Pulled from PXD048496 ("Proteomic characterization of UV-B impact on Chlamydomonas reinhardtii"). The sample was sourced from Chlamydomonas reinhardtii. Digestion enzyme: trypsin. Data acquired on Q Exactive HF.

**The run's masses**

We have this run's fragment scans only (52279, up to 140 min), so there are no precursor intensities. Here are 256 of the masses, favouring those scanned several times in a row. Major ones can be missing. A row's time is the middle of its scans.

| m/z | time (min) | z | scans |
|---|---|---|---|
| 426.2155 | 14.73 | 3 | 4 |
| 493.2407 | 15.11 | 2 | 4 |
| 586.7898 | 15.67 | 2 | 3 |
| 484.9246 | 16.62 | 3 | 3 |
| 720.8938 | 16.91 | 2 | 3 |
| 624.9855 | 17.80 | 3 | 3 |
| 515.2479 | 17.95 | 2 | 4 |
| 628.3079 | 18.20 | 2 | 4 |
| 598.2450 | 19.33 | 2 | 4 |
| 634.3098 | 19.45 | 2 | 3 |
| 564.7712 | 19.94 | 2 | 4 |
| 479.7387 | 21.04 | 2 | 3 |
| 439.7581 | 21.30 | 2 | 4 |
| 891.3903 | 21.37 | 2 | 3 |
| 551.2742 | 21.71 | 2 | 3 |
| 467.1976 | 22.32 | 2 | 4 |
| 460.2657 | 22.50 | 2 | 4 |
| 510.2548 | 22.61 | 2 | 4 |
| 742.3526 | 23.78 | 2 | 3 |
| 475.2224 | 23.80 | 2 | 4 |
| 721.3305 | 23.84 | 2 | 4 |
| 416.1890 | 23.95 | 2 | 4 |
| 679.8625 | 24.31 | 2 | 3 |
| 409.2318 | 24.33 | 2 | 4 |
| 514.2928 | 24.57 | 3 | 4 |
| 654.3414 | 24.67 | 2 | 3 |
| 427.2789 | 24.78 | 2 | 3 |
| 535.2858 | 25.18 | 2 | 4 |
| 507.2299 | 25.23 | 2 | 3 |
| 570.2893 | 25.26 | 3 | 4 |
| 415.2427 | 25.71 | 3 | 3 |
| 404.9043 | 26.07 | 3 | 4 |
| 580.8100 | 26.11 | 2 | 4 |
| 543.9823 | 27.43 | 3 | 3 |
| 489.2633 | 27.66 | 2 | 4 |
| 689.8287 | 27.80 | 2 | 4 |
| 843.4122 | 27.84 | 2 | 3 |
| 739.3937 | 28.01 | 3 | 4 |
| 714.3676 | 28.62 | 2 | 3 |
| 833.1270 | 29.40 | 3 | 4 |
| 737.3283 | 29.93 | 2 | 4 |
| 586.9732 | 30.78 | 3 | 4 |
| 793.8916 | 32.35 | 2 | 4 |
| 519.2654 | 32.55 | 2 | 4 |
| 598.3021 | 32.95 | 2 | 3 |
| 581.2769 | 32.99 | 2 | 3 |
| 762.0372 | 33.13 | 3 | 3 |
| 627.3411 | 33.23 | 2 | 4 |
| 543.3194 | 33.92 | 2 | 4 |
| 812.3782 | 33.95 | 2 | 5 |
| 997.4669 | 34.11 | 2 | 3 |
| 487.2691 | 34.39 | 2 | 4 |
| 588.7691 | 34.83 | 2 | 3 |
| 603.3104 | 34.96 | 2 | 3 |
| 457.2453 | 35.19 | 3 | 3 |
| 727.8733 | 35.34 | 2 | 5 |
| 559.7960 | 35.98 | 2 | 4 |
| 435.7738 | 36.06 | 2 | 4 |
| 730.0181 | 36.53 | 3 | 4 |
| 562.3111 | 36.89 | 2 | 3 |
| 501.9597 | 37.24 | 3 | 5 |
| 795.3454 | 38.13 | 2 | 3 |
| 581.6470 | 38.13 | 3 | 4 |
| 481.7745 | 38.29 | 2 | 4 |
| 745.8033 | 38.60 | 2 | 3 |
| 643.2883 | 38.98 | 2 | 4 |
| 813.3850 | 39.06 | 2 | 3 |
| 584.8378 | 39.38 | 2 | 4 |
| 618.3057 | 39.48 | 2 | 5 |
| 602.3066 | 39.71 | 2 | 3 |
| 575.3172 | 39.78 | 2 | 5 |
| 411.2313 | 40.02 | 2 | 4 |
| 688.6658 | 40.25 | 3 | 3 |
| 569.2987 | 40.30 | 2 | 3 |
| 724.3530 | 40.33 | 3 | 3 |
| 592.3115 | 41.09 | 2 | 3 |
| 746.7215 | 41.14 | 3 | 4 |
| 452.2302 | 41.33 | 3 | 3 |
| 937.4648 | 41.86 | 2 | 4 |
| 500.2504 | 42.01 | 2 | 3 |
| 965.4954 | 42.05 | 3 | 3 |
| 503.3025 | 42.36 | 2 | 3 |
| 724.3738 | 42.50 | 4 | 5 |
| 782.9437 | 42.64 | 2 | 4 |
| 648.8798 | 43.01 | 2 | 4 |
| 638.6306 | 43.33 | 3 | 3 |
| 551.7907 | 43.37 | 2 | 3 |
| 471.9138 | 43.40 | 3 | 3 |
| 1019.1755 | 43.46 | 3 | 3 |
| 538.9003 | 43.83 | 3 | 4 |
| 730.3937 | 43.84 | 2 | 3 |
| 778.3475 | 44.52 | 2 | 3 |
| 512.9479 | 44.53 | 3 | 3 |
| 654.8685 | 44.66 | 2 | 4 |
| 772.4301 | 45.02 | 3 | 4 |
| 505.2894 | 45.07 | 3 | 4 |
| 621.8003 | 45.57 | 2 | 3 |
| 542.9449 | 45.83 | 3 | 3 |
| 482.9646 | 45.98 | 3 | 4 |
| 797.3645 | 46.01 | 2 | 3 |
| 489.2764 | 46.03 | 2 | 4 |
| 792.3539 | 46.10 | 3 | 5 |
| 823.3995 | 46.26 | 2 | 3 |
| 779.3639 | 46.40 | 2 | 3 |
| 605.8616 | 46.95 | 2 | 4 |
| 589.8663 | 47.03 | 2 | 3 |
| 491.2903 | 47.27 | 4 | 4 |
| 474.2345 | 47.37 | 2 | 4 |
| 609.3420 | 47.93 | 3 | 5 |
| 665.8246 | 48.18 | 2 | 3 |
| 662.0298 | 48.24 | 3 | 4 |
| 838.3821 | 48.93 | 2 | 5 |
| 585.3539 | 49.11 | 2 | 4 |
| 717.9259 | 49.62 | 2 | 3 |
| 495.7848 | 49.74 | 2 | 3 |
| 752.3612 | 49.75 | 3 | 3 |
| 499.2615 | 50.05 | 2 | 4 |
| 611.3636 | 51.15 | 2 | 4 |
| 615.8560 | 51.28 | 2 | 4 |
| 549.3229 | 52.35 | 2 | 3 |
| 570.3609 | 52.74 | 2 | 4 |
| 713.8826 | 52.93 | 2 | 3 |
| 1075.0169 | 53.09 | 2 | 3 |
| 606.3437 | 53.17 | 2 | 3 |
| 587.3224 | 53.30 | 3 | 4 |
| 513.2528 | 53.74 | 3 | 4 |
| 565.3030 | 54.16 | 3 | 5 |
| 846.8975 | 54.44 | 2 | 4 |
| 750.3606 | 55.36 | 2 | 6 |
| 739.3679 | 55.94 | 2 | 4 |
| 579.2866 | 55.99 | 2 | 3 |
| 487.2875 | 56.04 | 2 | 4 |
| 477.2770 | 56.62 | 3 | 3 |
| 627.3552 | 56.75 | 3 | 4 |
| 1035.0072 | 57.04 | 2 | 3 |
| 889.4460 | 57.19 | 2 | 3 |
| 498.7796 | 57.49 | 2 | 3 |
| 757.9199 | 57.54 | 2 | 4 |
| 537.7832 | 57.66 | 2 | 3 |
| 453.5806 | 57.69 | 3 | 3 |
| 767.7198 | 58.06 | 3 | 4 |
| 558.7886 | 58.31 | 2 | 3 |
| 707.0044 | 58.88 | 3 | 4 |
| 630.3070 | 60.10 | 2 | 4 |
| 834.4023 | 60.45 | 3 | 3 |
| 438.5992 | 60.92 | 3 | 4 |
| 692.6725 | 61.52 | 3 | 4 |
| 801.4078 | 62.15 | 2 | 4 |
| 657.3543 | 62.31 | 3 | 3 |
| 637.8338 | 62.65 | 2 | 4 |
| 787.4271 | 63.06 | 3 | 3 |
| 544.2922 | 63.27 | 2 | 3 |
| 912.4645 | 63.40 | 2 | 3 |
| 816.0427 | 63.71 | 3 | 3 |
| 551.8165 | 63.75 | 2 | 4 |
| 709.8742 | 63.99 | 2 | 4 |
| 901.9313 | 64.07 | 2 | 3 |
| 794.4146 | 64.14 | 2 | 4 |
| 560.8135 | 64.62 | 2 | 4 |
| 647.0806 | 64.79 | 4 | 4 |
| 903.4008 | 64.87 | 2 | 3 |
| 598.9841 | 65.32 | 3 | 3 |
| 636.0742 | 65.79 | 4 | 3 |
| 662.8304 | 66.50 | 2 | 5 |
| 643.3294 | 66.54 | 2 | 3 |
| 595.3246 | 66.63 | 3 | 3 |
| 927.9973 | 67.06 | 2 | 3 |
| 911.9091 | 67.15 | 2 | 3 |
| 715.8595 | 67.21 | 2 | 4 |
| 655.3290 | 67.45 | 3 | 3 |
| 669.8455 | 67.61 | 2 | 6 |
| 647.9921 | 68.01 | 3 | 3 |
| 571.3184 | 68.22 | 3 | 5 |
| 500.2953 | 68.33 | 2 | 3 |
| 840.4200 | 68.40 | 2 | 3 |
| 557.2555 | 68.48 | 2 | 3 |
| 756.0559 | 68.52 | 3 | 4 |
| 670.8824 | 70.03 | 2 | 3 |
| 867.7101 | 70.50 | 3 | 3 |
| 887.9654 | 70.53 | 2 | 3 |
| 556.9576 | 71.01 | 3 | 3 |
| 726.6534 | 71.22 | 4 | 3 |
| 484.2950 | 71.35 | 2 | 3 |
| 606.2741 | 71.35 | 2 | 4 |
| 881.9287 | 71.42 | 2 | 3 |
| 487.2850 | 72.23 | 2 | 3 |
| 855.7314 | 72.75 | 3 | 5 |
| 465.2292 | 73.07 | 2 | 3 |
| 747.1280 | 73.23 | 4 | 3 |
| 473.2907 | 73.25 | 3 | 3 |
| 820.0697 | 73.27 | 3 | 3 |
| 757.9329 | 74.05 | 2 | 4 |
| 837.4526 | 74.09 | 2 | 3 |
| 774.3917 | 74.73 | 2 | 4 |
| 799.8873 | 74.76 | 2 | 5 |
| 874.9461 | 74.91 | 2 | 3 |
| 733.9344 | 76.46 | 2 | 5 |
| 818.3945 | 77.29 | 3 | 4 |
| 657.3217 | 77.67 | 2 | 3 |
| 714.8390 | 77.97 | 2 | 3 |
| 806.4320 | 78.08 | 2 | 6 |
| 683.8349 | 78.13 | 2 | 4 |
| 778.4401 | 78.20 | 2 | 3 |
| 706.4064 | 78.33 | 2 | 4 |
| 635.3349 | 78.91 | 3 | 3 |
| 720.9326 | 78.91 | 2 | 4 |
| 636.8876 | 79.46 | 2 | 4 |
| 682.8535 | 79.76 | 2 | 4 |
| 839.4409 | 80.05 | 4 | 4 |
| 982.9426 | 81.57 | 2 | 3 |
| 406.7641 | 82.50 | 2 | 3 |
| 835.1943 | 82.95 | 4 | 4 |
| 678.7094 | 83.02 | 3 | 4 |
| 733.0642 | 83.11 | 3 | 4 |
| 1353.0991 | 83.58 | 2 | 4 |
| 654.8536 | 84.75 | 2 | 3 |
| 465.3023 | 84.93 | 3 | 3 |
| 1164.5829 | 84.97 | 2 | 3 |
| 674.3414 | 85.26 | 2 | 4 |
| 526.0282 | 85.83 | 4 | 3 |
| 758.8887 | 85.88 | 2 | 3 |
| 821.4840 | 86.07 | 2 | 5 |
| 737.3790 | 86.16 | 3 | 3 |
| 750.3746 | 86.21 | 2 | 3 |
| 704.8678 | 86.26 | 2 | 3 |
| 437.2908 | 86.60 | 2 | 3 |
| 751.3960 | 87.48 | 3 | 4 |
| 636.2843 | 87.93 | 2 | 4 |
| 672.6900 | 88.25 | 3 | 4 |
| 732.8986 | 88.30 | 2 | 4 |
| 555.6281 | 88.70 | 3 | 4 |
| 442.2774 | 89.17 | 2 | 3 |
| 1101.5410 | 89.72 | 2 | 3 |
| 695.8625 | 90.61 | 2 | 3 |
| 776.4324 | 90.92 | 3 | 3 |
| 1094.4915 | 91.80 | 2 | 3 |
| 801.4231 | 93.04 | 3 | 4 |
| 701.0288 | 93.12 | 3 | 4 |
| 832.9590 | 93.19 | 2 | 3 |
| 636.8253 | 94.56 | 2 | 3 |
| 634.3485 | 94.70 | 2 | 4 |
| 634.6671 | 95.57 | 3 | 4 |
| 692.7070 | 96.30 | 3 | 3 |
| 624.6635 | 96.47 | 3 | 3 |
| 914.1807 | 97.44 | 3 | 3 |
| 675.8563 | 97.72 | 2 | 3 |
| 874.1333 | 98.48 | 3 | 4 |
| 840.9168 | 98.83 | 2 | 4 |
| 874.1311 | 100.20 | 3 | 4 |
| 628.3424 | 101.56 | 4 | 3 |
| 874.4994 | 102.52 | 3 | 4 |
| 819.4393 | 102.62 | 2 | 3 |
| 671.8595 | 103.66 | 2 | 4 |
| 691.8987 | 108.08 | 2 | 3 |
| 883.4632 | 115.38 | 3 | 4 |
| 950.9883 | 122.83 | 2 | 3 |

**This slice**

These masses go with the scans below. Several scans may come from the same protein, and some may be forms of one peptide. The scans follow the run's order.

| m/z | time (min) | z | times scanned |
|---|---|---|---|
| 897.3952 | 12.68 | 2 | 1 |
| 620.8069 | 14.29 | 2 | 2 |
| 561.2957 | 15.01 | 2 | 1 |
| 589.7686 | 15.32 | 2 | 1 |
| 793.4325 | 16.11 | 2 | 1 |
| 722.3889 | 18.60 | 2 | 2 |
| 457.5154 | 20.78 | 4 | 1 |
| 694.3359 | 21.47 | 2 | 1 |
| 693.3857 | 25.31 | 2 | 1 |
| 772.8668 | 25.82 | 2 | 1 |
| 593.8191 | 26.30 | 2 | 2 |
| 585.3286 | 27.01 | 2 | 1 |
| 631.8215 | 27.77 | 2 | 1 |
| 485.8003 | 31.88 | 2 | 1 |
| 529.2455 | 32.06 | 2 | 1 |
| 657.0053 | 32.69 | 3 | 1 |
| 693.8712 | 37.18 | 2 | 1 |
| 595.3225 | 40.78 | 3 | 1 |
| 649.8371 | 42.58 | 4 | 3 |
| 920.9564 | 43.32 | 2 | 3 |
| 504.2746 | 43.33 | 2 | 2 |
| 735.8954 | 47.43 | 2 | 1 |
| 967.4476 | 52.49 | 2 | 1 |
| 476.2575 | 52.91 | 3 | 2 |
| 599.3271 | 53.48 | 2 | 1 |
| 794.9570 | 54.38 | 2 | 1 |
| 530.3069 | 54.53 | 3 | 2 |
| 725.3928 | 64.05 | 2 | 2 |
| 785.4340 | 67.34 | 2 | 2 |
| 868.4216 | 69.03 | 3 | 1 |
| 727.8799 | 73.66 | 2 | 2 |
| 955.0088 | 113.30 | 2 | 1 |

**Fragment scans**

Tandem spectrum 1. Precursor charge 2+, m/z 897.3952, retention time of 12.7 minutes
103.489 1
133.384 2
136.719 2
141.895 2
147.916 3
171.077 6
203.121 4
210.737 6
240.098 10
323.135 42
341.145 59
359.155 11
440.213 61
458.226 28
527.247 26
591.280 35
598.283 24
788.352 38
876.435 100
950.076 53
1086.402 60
Best candidate: (fo)-AASTVSAGAGGSEEGKDNSA (confidence 40%); else another sequence or form (confidence 60%)
Assigned peaks:
b2 171.077
b3-18 240.098
b4-18 341.145
b4 359.155
b5-18 440.213
b5 458.226
b6-18 527.247
y6 591.280
b7-18 598.283

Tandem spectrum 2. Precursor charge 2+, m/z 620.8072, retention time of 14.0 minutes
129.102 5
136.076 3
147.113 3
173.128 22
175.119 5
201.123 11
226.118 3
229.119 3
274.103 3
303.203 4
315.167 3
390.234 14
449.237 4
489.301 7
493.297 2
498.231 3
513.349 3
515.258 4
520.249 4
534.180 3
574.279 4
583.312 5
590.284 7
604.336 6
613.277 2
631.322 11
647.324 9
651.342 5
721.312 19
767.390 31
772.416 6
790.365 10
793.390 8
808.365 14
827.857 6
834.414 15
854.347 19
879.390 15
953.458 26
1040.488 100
Best candidate: SISGEYDVSK(fo)K (confidence 90%)
Assigned peaks:
y1-18 129.102
imm Y 136.076
y1 147.113
a2 173.128
b2 201.123
internal SGE 274.103
y2 303.203
y3 390.234
y4 489.301
y5 604.336
y6 767.390
y8 953.458
y9 1040.488

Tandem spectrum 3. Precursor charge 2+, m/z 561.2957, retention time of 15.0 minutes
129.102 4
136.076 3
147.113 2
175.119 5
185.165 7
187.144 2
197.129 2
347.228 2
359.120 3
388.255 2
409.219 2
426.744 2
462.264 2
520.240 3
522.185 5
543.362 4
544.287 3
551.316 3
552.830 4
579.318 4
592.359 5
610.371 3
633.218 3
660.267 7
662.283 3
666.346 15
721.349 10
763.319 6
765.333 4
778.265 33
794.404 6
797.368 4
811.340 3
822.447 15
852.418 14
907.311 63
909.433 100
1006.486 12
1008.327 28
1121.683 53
Best candidate: IVDENYQIK (confidence 99%)
Assigned peaks:
y1-18 129.102
imm Y 136.076
y1 147.113
a2 185.165
internal DEN 359.120
y3 388.255
internal DENY 522.185
y4 551.316
y6 794.404
y7 909.433

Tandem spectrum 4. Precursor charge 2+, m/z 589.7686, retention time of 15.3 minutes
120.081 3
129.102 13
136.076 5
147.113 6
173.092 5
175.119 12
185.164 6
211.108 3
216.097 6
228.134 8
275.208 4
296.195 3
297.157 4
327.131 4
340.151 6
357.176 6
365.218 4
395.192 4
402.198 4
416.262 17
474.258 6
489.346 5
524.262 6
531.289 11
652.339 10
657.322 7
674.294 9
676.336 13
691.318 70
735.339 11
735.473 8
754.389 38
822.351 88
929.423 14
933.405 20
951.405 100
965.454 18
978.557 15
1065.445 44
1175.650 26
Best candidate: LNEMC(cam)DQLR (confidence 99%)
Assigned peaks:
y1 175.119
b2-17 211.108
b2 228.134
b3-17 340.151
b3 357.176
y3 416.262
y4 531.289
y5-17 674.294
y5 691.318
y6 822.351
y7 951.405
y8 1065.445

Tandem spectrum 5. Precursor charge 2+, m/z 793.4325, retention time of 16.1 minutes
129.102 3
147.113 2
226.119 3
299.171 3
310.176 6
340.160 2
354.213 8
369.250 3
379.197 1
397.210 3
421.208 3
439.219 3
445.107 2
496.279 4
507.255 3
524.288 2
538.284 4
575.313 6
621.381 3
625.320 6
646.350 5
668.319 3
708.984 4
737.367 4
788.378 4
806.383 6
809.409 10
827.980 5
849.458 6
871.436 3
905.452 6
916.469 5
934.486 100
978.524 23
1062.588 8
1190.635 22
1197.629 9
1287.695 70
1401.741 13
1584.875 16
Best candidate: LANPGAKPGIEVEYK (confidence 99%)
Assigned peaks:
y1-18 129.102
y1 147.113
internal PGA 226.119
b3 299.171
y2 310.176
internal ANPG 340.160
internal PGAK 354.213
b4-17 379.197
internal PGIE 397.210
y3-18 421.208
y3 439.219
internal PGIEV 496.279
b6-17 507.255
b6 524.288
y4 538.284
internal PGIEVE 625.320
y8-18 916.469
y8 934.486
y9 1062.588
y11 1190.635
y12 1287.695
y13 1401.741

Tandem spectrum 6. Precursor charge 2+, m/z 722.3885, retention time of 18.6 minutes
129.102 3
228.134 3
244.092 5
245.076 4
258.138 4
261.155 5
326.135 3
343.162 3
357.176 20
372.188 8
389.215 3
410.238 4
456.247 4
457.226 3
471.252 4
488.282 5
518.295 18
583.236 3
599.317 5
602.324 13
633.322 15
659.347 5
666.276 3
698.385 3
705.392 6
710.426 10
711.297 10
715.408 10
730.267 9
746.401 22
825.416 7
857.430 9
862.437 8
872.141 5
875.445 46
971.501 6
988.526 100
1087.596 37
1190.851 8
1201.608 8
Best candidate: LDQVIELN(deam)GGKEK (confidence 98%)
Assigned peaks:
y1-18 129.102
internal QV 228.134
internal DQ 244.092
internal DQV 343.162
b3 357.176
internal GGKE 372.188
b4 456.247
y5 518.295
y11-18^2+ 599.317
y6 633.322
b6 698.385
y7 746.401
y8-18 857.430
y8 875.445
y9-17 971.501
y9 988.526
y10 1087.596

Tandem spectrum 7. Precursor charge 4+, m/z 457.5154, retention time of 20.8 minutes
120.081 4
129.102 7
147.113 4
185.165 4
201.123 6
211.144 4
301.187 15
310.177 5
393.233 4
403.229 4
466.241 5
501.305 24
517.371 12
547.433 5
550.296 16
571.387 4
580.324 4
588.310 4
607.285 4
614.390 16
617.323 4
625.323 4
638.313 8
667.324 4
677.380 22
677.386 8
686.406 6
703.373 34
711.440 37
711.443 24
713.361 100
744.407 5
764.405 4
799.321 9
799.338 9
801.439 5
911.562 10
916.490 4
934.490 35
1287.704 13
Against scan 5, the neutral mass is about 241.18 Da heavier. Shared peaks include that scan's y1, y2, y8 and y12.
Best candidate: LKLANPGAKPGIEVEYK (confidence 90%)
Assigned peaks:
y1-18 129.102
y1 147.113
y2 310.177
y5 667.324
b14-17^2+ 686.406
y8 934.490
y12 1287.704

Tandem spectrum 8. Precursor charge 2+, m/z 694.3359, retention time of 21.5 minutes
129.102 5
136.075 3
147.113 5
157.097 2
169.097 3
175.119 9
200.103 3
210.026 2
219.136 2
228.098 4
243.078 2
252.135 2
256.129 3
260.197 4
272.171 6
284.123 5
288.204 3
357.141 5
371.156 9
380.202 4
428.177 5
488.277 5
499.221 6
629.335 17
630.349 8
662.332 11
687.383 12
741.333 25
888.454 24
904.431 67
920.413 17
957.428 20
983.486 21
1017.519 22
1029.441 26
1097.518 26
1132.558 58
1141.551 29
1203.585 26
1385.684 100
Best candidate: SPADIGTEELAER (confidence 99%)
Assigned peaks:
a2 157.097
y1 175.119
b3 256.129
internal PAD 284.123
b4 371.156
y8 904.431
y9 1017.519
y10 1132.558
y11 1203.585

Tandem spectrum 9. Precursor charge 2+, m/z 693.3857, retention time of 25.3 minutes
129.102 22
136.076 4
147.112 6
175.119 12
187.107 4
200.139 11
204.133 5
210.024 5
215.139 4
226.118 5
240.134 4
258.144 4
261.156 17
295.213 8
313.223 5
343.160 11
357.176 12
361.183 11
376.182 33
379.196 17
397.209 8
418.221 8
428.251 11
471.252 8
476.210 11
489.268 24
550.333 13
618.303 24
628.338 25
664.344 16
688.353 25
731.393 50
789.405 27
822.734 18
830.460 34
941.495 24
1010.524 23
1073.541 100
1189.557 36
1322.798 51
Best candidate: AKLDQVIELN(deam)GGK (confidence 99%)
Assigned peaks:
y1-18 129.102
y1 147.112
y2-17 187.107
b2 200.139
y2 204.133
y3 261.156
b3-18 295.213
b3 313.223
internal DQV 343.160
internal LDQ 357.176
y4 376.182
b4 428.251
y9-17^2+ 471.252
y5 489.268
y6 618.303
y7 731.393
y8 830.460
y9-17 941.495
y10 1073.541

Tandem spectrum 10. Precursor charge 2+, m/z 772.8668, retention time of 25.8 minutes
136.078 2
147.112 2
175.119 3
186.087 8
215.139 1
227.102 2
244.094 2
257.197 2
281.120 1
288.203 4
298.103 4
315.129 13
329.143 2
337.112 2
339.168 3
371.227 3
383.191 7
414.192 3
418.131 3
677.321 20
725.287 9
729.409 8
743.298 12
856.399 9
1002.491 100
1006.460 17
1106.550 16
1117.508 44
Best candidate: ANELDPEVC(cam)EQLK (confidence 99%)
Assigned peaks:
y1 147.112
b2 186.087
internal PE 227.102
internal NE 244.094
b3-17 298.103
b3 315.129
y3-17 371.227
y5 677.321
internal PEVC(cam)EQ 743.298
y8 1002.491
y9 1117.508

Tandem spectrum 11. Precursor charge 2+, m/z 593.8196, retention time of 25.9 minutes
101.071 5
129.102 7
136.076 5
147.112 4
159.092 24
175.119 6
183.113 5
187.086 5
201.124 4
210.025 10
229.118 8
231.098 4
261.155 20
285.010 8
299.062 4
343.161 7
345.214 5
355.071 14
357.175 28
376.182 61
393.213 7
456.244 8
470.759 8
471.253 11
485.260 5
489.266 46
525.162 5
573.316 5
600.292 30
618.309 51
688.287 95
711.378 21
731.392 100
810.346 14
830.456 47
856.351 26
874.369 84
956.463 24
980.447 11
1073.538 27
Against scan 9, this peptide measures about 199.13 Da lighter. Shared peaks include scan 9's y1, y3, y4, y5, y6, y7, y8 and y10. Shifted by that mass: scan 9's b4 to 229.118 (b2 here).
Best candidate: LDQVIELN(deam)GGK (confidence 99%)
Assigned peaks:
imm Q 101.071
y1-18 129.102
y1 147.112
a2 201.124
b2 229.118
y3 261.155
internal DQV 343.161
b3 357.175
y4 376.182
b4 456.244
y9-18^2+ 470.759
y9-17^2+ 471.253
y5 489.266
y6-18 600.292
y6 618.309
y7 731.392
y8 830.456
y10 1073.538

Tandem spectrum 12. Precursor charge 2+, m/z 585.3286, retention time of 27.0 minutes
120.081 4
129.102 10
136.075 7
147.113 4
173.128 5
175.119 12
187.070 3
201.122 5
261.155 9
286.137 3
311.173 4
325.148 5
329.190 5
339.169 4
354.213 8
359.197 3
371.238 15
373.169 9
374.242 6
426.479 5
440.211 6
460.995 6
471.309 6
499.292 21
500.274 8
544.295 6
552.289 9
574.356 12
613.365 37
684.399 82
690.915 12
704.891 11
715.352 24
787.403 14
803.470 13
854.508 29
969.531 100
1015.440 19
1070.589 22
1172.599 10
Best candidate: VTDGLAIEPVR (confidence 99%)
Assigned peaks:
a2 173.128
y1 175.119
b2 201.122
internal DGL 286.137
y3-17 354.213
y3 371.238
b4 373.169
y4 500.274
y5 613.365
y6 684.399
y8 854.508
y9 969.531
y10 1070.589

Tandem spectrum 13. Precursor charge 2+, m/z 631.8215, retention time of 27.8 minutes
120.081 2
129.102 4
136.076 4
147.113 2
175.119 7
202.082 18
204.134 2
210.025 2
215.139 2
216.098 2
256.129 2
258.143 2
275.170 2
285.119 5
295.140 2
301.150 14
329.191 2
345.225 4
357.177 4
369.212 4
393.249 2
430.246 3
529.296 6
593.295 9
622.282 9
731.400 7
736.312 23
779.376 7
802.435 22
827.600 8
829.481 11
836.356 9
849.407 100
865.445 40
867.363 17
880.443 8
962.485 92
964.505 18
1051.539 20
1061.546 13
Best candidate: SNVIINC(cam)VGMR (confidence 99%)
Assigned peaks:
y1 175.119
b2 202.082
b3 301.150
y5 622.282
y6 736.312
y7 849.407
y8 962.485
y9 1061.546

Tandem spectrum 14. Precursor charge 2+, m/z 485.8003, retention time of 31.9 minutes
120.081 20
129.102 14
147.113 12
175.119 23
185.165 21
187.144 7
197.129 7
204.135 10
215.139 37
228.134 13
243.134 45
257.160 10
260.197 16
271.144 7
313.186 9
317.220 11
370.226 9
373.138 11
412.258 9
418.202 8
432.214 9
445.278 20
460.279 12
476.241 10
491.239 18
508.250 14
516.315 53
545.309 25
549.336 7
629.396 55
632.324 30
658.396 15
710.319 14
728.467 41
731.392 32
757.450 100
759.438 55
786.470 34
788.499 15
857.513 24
Best candidate: LEVLAGAIGK (confidence 99%)
Assigned peaks:
y1-18 129.102
y1 147.113
y2 204.135
a2 215.139
b2 243.134
internal LAGA 313.186
y3 317.220
y5 445.278
y6 516.315
y7 629.396
y8 728.467
y9 857.513

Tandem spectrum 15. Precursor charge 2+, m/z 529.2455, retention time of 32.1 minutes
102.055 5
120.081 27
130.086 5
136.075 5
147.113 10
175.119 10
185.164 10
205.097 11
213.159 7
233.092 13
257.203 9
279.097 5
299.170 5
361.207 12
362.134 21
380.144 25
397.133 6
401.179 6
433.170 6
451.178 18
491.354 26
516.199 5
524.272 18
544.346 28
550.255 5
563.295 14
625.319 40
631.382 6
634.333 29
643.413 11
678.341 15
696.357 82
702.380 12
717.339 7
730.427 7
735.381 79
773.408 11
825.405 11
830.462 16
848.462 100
Best candidate: (fo)-GFEATYDVK (confidence 90%)
Assigned peaks:
imm E 102.055
imm F 120.081
y1-17 130.086
imm Y 136.075
y1 147.113
a2 205.097
b2 233.092
y3 361.207
b3 362.134
internal TYD 380.144
b4 433.170
internal ATYD 451.178
y4 524.272
y5 625.319
y6-18 678.341
y6 696.357
y7 825.405

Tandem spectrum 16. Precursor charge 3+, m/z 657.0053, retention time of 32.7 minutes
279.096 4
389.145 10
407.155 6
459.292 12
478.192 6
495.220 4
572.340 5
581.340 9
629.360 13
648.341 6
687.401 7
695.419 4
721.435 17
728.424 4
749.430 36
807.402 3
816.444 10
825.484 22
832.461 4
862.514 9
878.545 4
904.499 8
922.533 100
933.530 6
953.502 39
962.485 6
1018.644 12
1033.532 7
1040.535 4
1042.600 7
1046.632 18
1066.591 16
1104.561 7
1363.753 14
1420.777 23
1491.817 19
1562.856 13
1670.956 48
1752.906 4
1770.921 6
Best candidate: (fo)-YSQAAGPSLIHEVEPSKK (confidence 80%); else YS(fo)QAAGPSLIHEVEPSKK (confidence 5%); else another sequence or form (confidence 15%)
Too few site-determining ions to place the modification firmly.
Assigned peaks for the first candidate:
b2 279.096
b3-18 389.145
b3 407.155
y4 459.292
b4 478.192
internal HEVE 495.220
y6 687.401
y7 816.444
y8 953.502
y9 1066.591
y12 1363.753
y13 1420.777
y14 1491.817
y15 1562.856

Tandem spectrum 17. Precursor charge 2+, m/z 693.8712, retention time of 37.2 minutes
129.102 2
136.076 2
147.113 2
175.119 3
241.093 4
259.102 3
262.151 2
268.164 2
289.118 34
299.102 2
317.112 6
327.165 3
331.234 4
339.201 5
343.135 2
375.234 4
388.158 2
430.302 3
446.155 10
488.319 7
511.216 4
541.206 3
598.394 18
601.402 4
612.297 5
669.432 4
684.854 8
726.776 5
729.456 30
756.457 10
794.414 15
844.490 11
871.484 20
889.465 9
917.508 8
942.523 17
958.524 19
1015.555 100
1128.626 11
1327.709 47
Best candidate: GNSLGNDGAILLSR (confidence 99%)
Assigned peaks:
y1 175.119
b3-18 241.093
b3 259.102
y2 262.151
y3 375.234
y4 488.319
y5 601.402
precursor-18^2+ 684.854
y7 729.456
y8 844.490
y9 958.524
y10 1015.555
y11 1128.626

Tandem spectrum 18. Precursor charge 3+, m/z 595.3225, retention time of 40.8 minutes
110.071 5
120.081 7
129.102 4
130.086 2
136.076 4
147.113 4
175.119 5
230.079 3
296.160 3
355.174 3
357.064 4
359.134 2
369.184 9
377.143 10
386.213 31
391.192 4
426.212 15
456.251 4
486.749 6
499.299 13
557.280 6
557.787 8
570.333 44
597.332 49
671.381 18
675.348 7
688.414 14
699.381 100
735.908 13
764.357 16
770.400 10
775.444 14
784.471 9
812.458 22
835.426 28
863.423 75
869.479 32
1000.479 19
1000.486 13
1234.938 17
Best candidate: IYRDDTVHLPAWAVK (confidence 90%)
Assigned peaks:
imm H 110.071
y1-18 129.102
y1-17 130.086
imm Y 136.076
y1 147.113
internal PAW 355.174
internal PAWA 426.212
b9^2+ 557.280
b9^2+ isotope 557.787
y6 671.381
b6 764.357
y7 784.471
a7 835.426
b7 863.423
b8 1000.486
Likely interfering peptide: GDFGIEALPGGR/2 at m/z 594.80, with y1 175.119, b4 377.143, y4 386.213, y5 499.299, y6 570.333, y7 699.381, y8 812.458, y9 869.479

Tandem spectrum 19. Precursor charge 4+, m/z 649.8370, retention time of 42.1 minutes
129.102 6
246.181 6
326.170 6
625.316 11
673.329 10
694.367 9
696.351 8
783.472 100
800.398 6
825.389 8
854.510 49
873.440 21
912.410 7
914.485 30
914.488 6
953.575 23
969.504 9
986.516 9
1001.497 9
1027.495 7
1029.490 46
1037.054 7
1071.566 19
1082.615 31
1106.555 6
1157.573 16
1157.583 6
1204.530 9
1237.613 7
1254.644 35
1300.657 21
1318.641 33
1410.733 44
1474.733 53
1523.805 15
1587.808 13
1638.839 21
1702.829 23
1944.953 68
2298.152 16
Against scan 5, this peptide measures about 1010.47 Da heavier. Moved by the same mass: that scan's y1 to 1157.583 (y10 here), y8 to 1944.953 (y17 here), y12 to 2298.152 (y21 here).
Best candidate: LANPGAKPGIEVEYKGFEATYDVK (confidence 90%)
Assigned peaks:
y1-18 129.102
y2 246.181
y5 625.316
y6 696.351
y7 825.389
b19^2+ 986.516
y9 1029.490
b20^2+ 1037.054
y10 1157.583
y17 1944.953
y21 2298.152
Likely interfering peptide: LTEVAPVIEAVR/2 at m/z 648.88, with y7 783.472, y8 854.510, y9 953.575, y10 1082.615

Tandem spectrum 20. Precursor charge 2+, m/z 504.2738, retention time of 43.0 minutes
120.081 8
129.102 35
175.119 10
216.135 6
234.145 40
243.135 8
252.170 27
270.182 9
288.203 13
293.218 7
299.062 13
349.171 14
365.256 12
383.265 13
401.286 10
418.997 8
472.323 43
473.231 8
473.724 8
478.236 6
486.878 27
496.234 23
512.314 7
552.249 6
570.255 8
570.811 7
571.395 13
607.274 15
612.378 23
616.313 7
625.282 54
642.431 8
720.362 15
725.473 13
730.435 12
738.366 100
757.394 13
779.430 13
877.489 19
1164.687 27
Best candidate: (fo)-LKLEFDSK (confidence 90%)
Assigned peaks:
imm F 120.081
y1-18 129.102
y2-18 216.135
y2 234.145
internal LE 243.135
b2-18 252.170
b2 270.182
y3 349.171
b3-18 365.256
b3 383.265
y5-18 607.274
y5 625.282
y6-18 720.362
y6 738.366

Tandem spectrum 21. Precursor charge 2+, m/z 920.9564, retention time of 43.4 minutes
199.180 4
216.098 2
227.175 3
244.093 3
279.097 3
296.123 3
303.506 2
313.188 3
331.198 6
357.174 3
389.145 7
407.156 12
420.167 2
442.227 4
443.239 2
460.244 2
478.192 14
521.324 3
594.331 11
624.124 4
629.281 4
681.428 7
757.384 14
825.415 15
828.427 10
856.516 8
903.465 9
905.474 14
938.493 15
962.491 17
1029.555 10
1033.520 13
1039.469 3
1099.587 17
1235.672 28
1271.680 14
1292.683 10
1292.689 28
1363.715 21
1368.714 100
Best candidate: (fo)-YSQAAGPSLIHEVEPSK (confidence 90%)
Assigned peaks:
b2 279.097
y3-18 313.188
y3 331.198
b3-18 389.145
b3 407.156
y4-18 442.227
y4 460.244
b4 478.192
y7 825.415
y8 938.493
y11 1235.672
y12 1292.683
y13 1363.715

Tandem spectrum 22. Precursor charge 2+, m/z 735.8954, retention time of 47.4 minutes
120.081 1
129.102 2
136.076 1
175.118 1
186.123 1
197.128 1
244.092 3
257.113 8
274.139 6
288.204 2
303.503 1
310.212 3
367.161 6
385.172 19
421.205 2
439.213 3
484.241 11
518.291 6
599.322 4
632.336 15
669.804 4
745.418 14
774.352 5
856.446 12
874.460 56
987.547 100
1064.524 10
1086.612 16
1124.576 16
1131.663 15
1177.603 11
Best candidate: (fo)-LDQVIELNGGKEK (confidence 85%); else another sequence or form (confidence 15%)
Assigned peaks:
y1-18 129.102
internal GK 186.123
internal DQ 244.092
b2 257.113
b3-18 367.161
b3 385.172
b4 484.241
y5 518.291
y11-17^2+ 599.322
y6 632.336
y7 745.418
y8-18 856.446
y8 874.460
y9 987.547
y10 1086.612

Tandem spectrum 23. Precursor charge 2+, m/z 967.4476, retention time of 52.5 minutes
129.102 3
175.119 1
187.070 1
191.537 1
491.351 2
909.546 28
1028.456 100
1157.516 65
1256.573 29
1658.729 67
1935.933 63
Best candidate: KFSWEVEPSYC(cam)FQAR (confidence 90%)
Assigned peaks:
y1 175.119
y8 1028.456
y9 1157.516
y10 1256.573
y13 1658.729

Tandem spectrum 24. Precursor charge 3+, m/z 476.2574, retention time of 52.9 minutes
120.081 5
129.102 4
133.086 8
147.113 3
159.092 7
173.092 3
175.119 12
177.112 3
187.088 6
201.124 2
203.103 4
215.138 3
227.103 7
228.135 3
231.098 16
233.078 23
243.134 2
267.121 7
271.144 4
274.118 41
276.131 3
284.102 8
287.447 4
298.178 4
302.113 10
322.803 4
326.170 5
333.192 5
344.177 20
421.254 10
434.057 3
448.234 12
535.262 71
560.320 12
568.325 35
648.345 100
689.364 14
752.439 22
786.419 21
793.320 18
Best candidate: TELLPSPEVQWK (confidence 99%)
Assigned peaks:
y1-18 129.102
y1 147.113
imm W 159.092
a2 203.103
b2 231.098
b3-18 326.170
y2 333.192
b3 344.177
y4 560.320
y5 689.364
y6 786.419

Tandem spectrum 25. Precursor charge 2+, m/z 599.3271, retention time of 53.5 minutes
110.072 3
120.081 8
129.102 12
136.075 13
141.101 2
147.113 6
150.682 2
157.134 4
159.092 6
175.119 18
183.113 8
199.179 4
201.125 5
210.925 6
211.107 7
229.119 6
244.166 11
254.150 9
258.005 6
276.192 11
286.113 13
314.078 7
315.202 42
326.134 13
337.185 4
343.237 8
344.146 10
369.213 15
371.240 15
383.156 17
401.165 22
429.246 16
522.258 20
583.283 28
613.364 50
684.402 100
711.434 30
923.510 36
Relative to scan 12, the neutral mass is about 28.00 Da heavier. Recurring here: scan 12's y1, y3, y5 and y6. Moved by the same mass: scan 12's b2 to 229.119, b4 to 401.165.
Best candidate: (fo)-VTDGLAIEPVR (confidence 85%); else another sequence or form (confidence 15%)
Assigned peaks:
y1 175.119
a2 201.125
b2-18 211.107
b2 229.119
b3-18 326.134
b3 344.146
y3 371.240
b4-18 383.156
b4 401.165
y5 613.364
y6 684.402

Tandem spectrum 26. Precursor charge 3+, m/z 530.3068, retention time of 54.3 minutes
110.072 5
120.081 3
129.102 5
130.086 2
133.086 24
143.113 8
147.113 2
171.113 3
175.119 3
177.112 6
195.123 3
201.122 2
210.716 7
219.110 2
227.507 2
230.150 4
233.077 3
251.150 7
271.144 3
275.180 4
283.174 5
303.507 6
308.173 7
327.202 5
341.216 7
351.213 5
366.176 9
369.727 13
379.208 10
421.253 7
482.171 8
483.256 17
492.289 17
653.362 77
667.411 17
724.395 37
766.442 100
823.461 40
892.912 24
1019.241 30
Best candidate: APTKPTGIVAGLHLDV (confidence 90%)
Assigned peaks:
imm H 110.072
internal GI 171.113
internal TK 230.150
internal LH 251.150
internal GLH 308.173
internal PTK 327.202
internal GIVA 341.216
internal HLD 366.176
internal AGLH 379.208
internal GLHL 421.253
y4 483.256
b7 653.362
y7 724.395
b8 766.442
y8 823.461

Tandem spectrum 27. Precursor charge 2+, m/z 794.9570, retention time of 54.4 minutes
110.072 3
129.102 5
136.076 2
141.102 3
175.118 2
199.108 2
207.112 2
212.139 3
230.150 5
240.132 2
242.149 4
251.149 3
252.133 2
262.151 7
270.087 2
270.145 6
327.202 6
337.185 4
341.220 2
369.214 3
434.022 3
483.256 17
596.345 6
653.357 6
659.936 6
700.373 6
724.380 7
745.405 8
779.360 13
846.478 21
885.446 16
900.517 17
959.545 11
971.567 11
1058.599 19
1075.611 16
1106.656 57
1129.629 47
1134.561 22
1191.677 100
Best candidate: APTKPTGIVAGLHLDV (confidence 90%)
Assigned peaks:
imm H 110.072
a2 141.102
internal PT 199.108
internal TK-18 212.139
internal TK 230.150
a3 242.149
internal LH 251.149
b3-18 252.133
b3 270.145
internal PTK 327.202
internal GIVA 341.220
internal PTGI 369.214
y4 483.256
b6 596.345
b7 653.357
b12 1106.656
y12 1191.677

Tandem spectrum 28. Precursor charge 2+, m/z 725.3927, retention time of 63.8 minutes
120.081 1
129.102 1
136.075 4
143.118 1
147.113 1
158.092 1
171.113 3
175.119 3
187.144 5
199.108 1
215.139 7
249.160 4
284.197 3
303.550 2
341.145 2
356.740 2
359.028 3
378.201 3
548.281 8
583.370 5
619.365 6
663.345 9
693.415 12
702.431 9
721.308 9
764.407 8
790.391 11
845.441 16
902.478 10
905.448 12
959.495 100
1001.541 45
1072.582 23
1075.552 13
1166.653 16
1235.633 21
Best candidate: TLYLGGPEVLTMR (confidence 99%)
Assigned peaks:
imm Y 136.075
internal LG-28 143.118
y1-17 158.092
internal LG 171.113
y1 175.119
a2 187.144
b2 215.139
internal GGPE 341.145
b3 378.201
y5 619.365
y7 845.441
y8 902.478
y9 959.495
y10 1072.582
y11 1235.633

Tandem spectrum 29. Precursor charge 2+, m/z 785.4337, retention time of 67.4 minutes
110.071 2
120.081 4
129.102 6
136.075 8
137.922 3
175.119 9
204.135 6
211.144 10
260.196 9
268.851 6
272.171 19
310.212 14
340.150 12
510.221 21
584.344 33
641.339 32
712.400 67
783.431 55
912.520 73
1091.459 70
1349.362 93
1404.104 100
Best candidate: QVESTLSLQALQPR (confidence 90%)
Assigned peaks:
y1 175.119
y2 272.171
b3-17 340.150
y5 584.344
y6 712.400
y8 912.520

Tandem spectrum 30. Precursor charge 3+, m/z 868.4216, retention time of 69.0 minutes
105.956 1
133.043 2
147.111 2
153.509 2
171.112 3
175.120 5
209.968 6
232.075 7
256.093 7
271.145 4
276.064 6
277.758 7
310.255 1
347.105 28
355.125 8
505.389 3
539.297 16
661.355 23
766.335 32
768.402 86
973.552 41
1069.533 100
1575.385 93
Best candidate: AC(cam)DITFLDLGNNSITEAGATHLNR (confidence 90%)
Assigned peaks:
imm C(cam) 133.043
internal LG 171.112
y1 175.120
b2 232.075
internal C(cam)D 276.064
b3 347.105
y4 539.297
y7 768.402
y10 1069.533

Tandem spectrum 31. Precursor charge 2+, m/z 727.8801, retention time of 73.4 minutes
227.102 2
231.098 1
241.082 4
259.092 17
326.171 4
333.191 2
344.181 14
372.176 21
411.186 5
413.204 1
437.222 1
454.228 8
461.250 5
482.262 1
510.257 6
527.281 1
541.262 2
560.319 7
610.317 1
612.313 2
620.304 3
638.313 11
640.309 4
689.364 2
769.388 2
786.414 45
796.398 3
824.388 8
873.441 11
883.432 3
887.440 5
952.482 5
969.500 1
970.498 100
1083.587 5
Against scan 24, the neutral mass is about 28.00 Da heavier. Shared peaks include that scan's y2, y4, y5 and y6. Moved by the same mass: scan 24's b2 to 259.092, b3 to 372.176.
Best candidate: (fo)-TELLPSPEVQWK (confidence 85%); else another sequence or form (confidence 15%)
Assigned peaks:
internal PE 227.102
a2 231.098
b2-18 241.082
b2 259.092
internal PEV 326.171
y2 333.191
a3 344.181
b3 372.176
internal PSPE 411.186
internal SPEV 413.204
y7^2+ 437.222
internal PEVQ 454.228
y3 461.250
internal PSPEV 510.257
y4 560.319
internal PSPEVQ 638.313
internal PEVQW 640.309
y5 689.364
y6-17 769.388
y6 786.414
y7 873.441
y8-18 952.482
y8 970.498
y9 1083.587

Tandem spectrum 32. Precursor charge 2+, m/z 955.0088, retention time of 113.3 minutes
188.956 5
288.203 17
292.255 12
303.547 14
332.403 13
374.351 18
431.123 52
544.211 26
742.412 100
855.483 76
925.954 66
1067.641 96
Best candidate: (pyro)-QM(ox)GDLGQIVLLPELDIR (confidence 90%)
Assigned peaks:
y2 288.203
b4 431.123
b5 544.211
y6 742.412
y7 855.483
y9 1067.641

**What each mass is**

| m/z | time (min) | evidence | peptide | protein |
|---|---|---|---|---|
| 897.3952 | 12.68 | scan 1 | (fo)-AASTVSAGAGGSEEGKDNSA (only a guess) | ALB3.2, if the peptide is right |
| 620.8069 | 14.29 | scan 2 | SISGEYDVSK(fo)K | Uncharacterized protein (A0A2K3E4T1) |
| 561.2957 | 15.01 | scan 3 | IVDENYQIK | CL-PK2 |
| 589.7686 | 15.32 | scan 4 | LNEMC(cam)DQLR | Uncharacterized protein (A0A2K3DR45) |
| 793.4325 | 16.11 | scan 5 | LANPGAKPGIEVEYK | Uncharacterized protein (A0A2K3E4T1) |
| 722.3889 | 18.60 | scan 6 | LDQVIELN(deam)GGKEK | Uncharacterized protein (A0A2K3E4T1) |
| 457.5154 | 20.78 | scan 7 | LKLANPGAKPGIEVEYK | Uncharacterized protein (A0A2K3E4T1) |
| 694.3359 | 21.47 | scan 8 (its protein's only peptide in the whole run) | SPADIGTEELAER | Uncharacterized protein (A8IX72) (rests on one peptide) |
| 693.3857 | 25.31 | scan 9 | AKLDQVIELN(deam)GGK | Uncharacterized protein (A0A2K3E4T1) |
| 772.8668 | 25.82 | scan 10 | ANELDPEVC(cam)EQLK | Calcium-transporting ATPase (A0A2K3DDM4) |
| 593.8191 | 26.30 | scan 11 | LDQVIELN(deam)GGK | Uncharacterized protein (A0A2K3E4T1) |
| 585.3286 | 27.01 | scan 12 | VTDGLAIEPVR | Putative NADH:ubiquinone oxidoreductase 39 kDa subunit (Q6V506) |
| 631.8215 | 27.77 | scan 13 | SNVIINC(cam)VGMR | Putative NADH:ubiquinone oxidoreductase 39 kDa subunit (Q6V506) |
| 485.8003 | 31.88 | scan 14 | LEVLAGAIGK | Calcium-transporting ATPase (A0A2K3DDM4) |
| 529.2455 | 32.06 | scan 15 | (fo)-GFEATYDVK | Uncharacterized protein (A0A2K3E4T1) |
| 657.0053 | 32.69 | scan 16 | (fo)-YSQAAGPSLIHEVEPSKK (site uncertain) | Uncharacterized protein (A0A2K3E4T1) |
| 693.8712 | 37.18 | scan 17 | GNSLGNDGAILLSR | Uncharacterized protein (A0A2K3DR45) |
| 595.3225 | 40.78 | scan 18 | IYRDDTVHLPAWAVK | Putative NADH:ubiquinone oxidoreductase 39 kDa subunit (Q6V506) |
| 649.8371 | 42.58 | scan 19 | LANPGAKPGIEVEYKGFEATYDVK | Uncharacterized protein (A0A2K3E4T1) |
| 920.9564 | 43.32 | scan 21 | (fo)-YSQAAGPSLIHEVEPSK | Uncharacterized protein (A0A2K3E4T1) |
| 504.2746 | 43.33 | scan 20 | (fo)-LKLEFDSK | Uncharacterized protein (A0A2K3E4T1) |
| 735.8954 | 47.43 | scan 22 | (fo)-LDQVIELNGGKEK | Uncharacterized protein (A0A2K3E4T1) |
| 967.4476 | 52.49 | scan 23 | KFSWEVEPSYC(cam)FQAR | Uncharacterized protein (A0A2K3E4T1) |
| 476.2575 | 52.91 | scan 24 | TELLPSPEVQWK | Uncharacterized protein (A0A2K3E4T1) |
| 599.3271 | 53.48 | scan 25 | (fo)-VTDGLAIEPVR | Putative NADH:ubiquinone oxidoreductase 39 kDa subunit (Q6V506) |
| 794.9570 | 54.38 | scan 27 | APTKPTGIVAGLHLDV | Uncharacterized protein (A0A2K3E4T1) |
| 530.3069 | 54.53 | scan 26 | APTKPTGIVAGLHLDV | Uncharacterized protein (A0A2K3E4T1) |
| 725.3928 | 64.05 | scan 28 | TLYLGGPEVLTMR | Putative NADH:ubiquinone oxidoreductase 39 kDa subunit (Q6V506) |
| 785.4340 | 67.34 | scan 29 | QVESTLSLQALQPR | ALB3.2 |
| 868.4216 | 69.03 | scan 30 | AC(cam)DITFLDLGNNSITEAGATHLNR | Uncharacterized protein (A0A2K3DR45) |
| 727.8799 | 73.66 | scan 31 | (fo)-TELLPSPEVQWK | Uncharacterized protein (A0A2K3E4T1) |
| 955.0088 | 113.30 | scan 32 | (pyro)-QM(ox)GDLGQIVLLPELDIR | Putative NADH:ubiquinone oxidoreductase 39 kDa subunit (Q6V506) |

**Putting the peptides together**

- Scans 2, 5, 6, 7, 9, 11, 15, 16, 19, 20, 21, 22, 23, 24, 26, 27 and 31: 14 peptides of Uncharacterized protein (CHLRE_01g002500v5, A0A2K3E4T1). These scans cover residues 5-15, 33-58, 86-97, 105-119, 121-143, 169-186 and 228-243 of its 243 residues.
- Scans 4, 17 and 30: 3 peptides of Uncharacterized protein (CHLRE_06g302700v5, A0A2K3DR45). These scans cover residues 110-118, 314-337 and 466-479 of its 557 residues.
- Scans 10 and 14: 2 peptides of Calcium-transporting ATPase (CHLRE_09g388850v5, A0A2K3DDM4). These scans cover residues 281-290 and 411-423 of its 1168 residues.
- Scans 12, 13, 18, 25, 28 and 32: 5 peptides of Putative NADH:ubiquinone oxidoreductase 39 kDa subunit (CHLRE_10g434450v5, Q6V506). These scans cover residues 96-112, 124-134, 264-276, 288-302 and 356-366 of its 397 residues.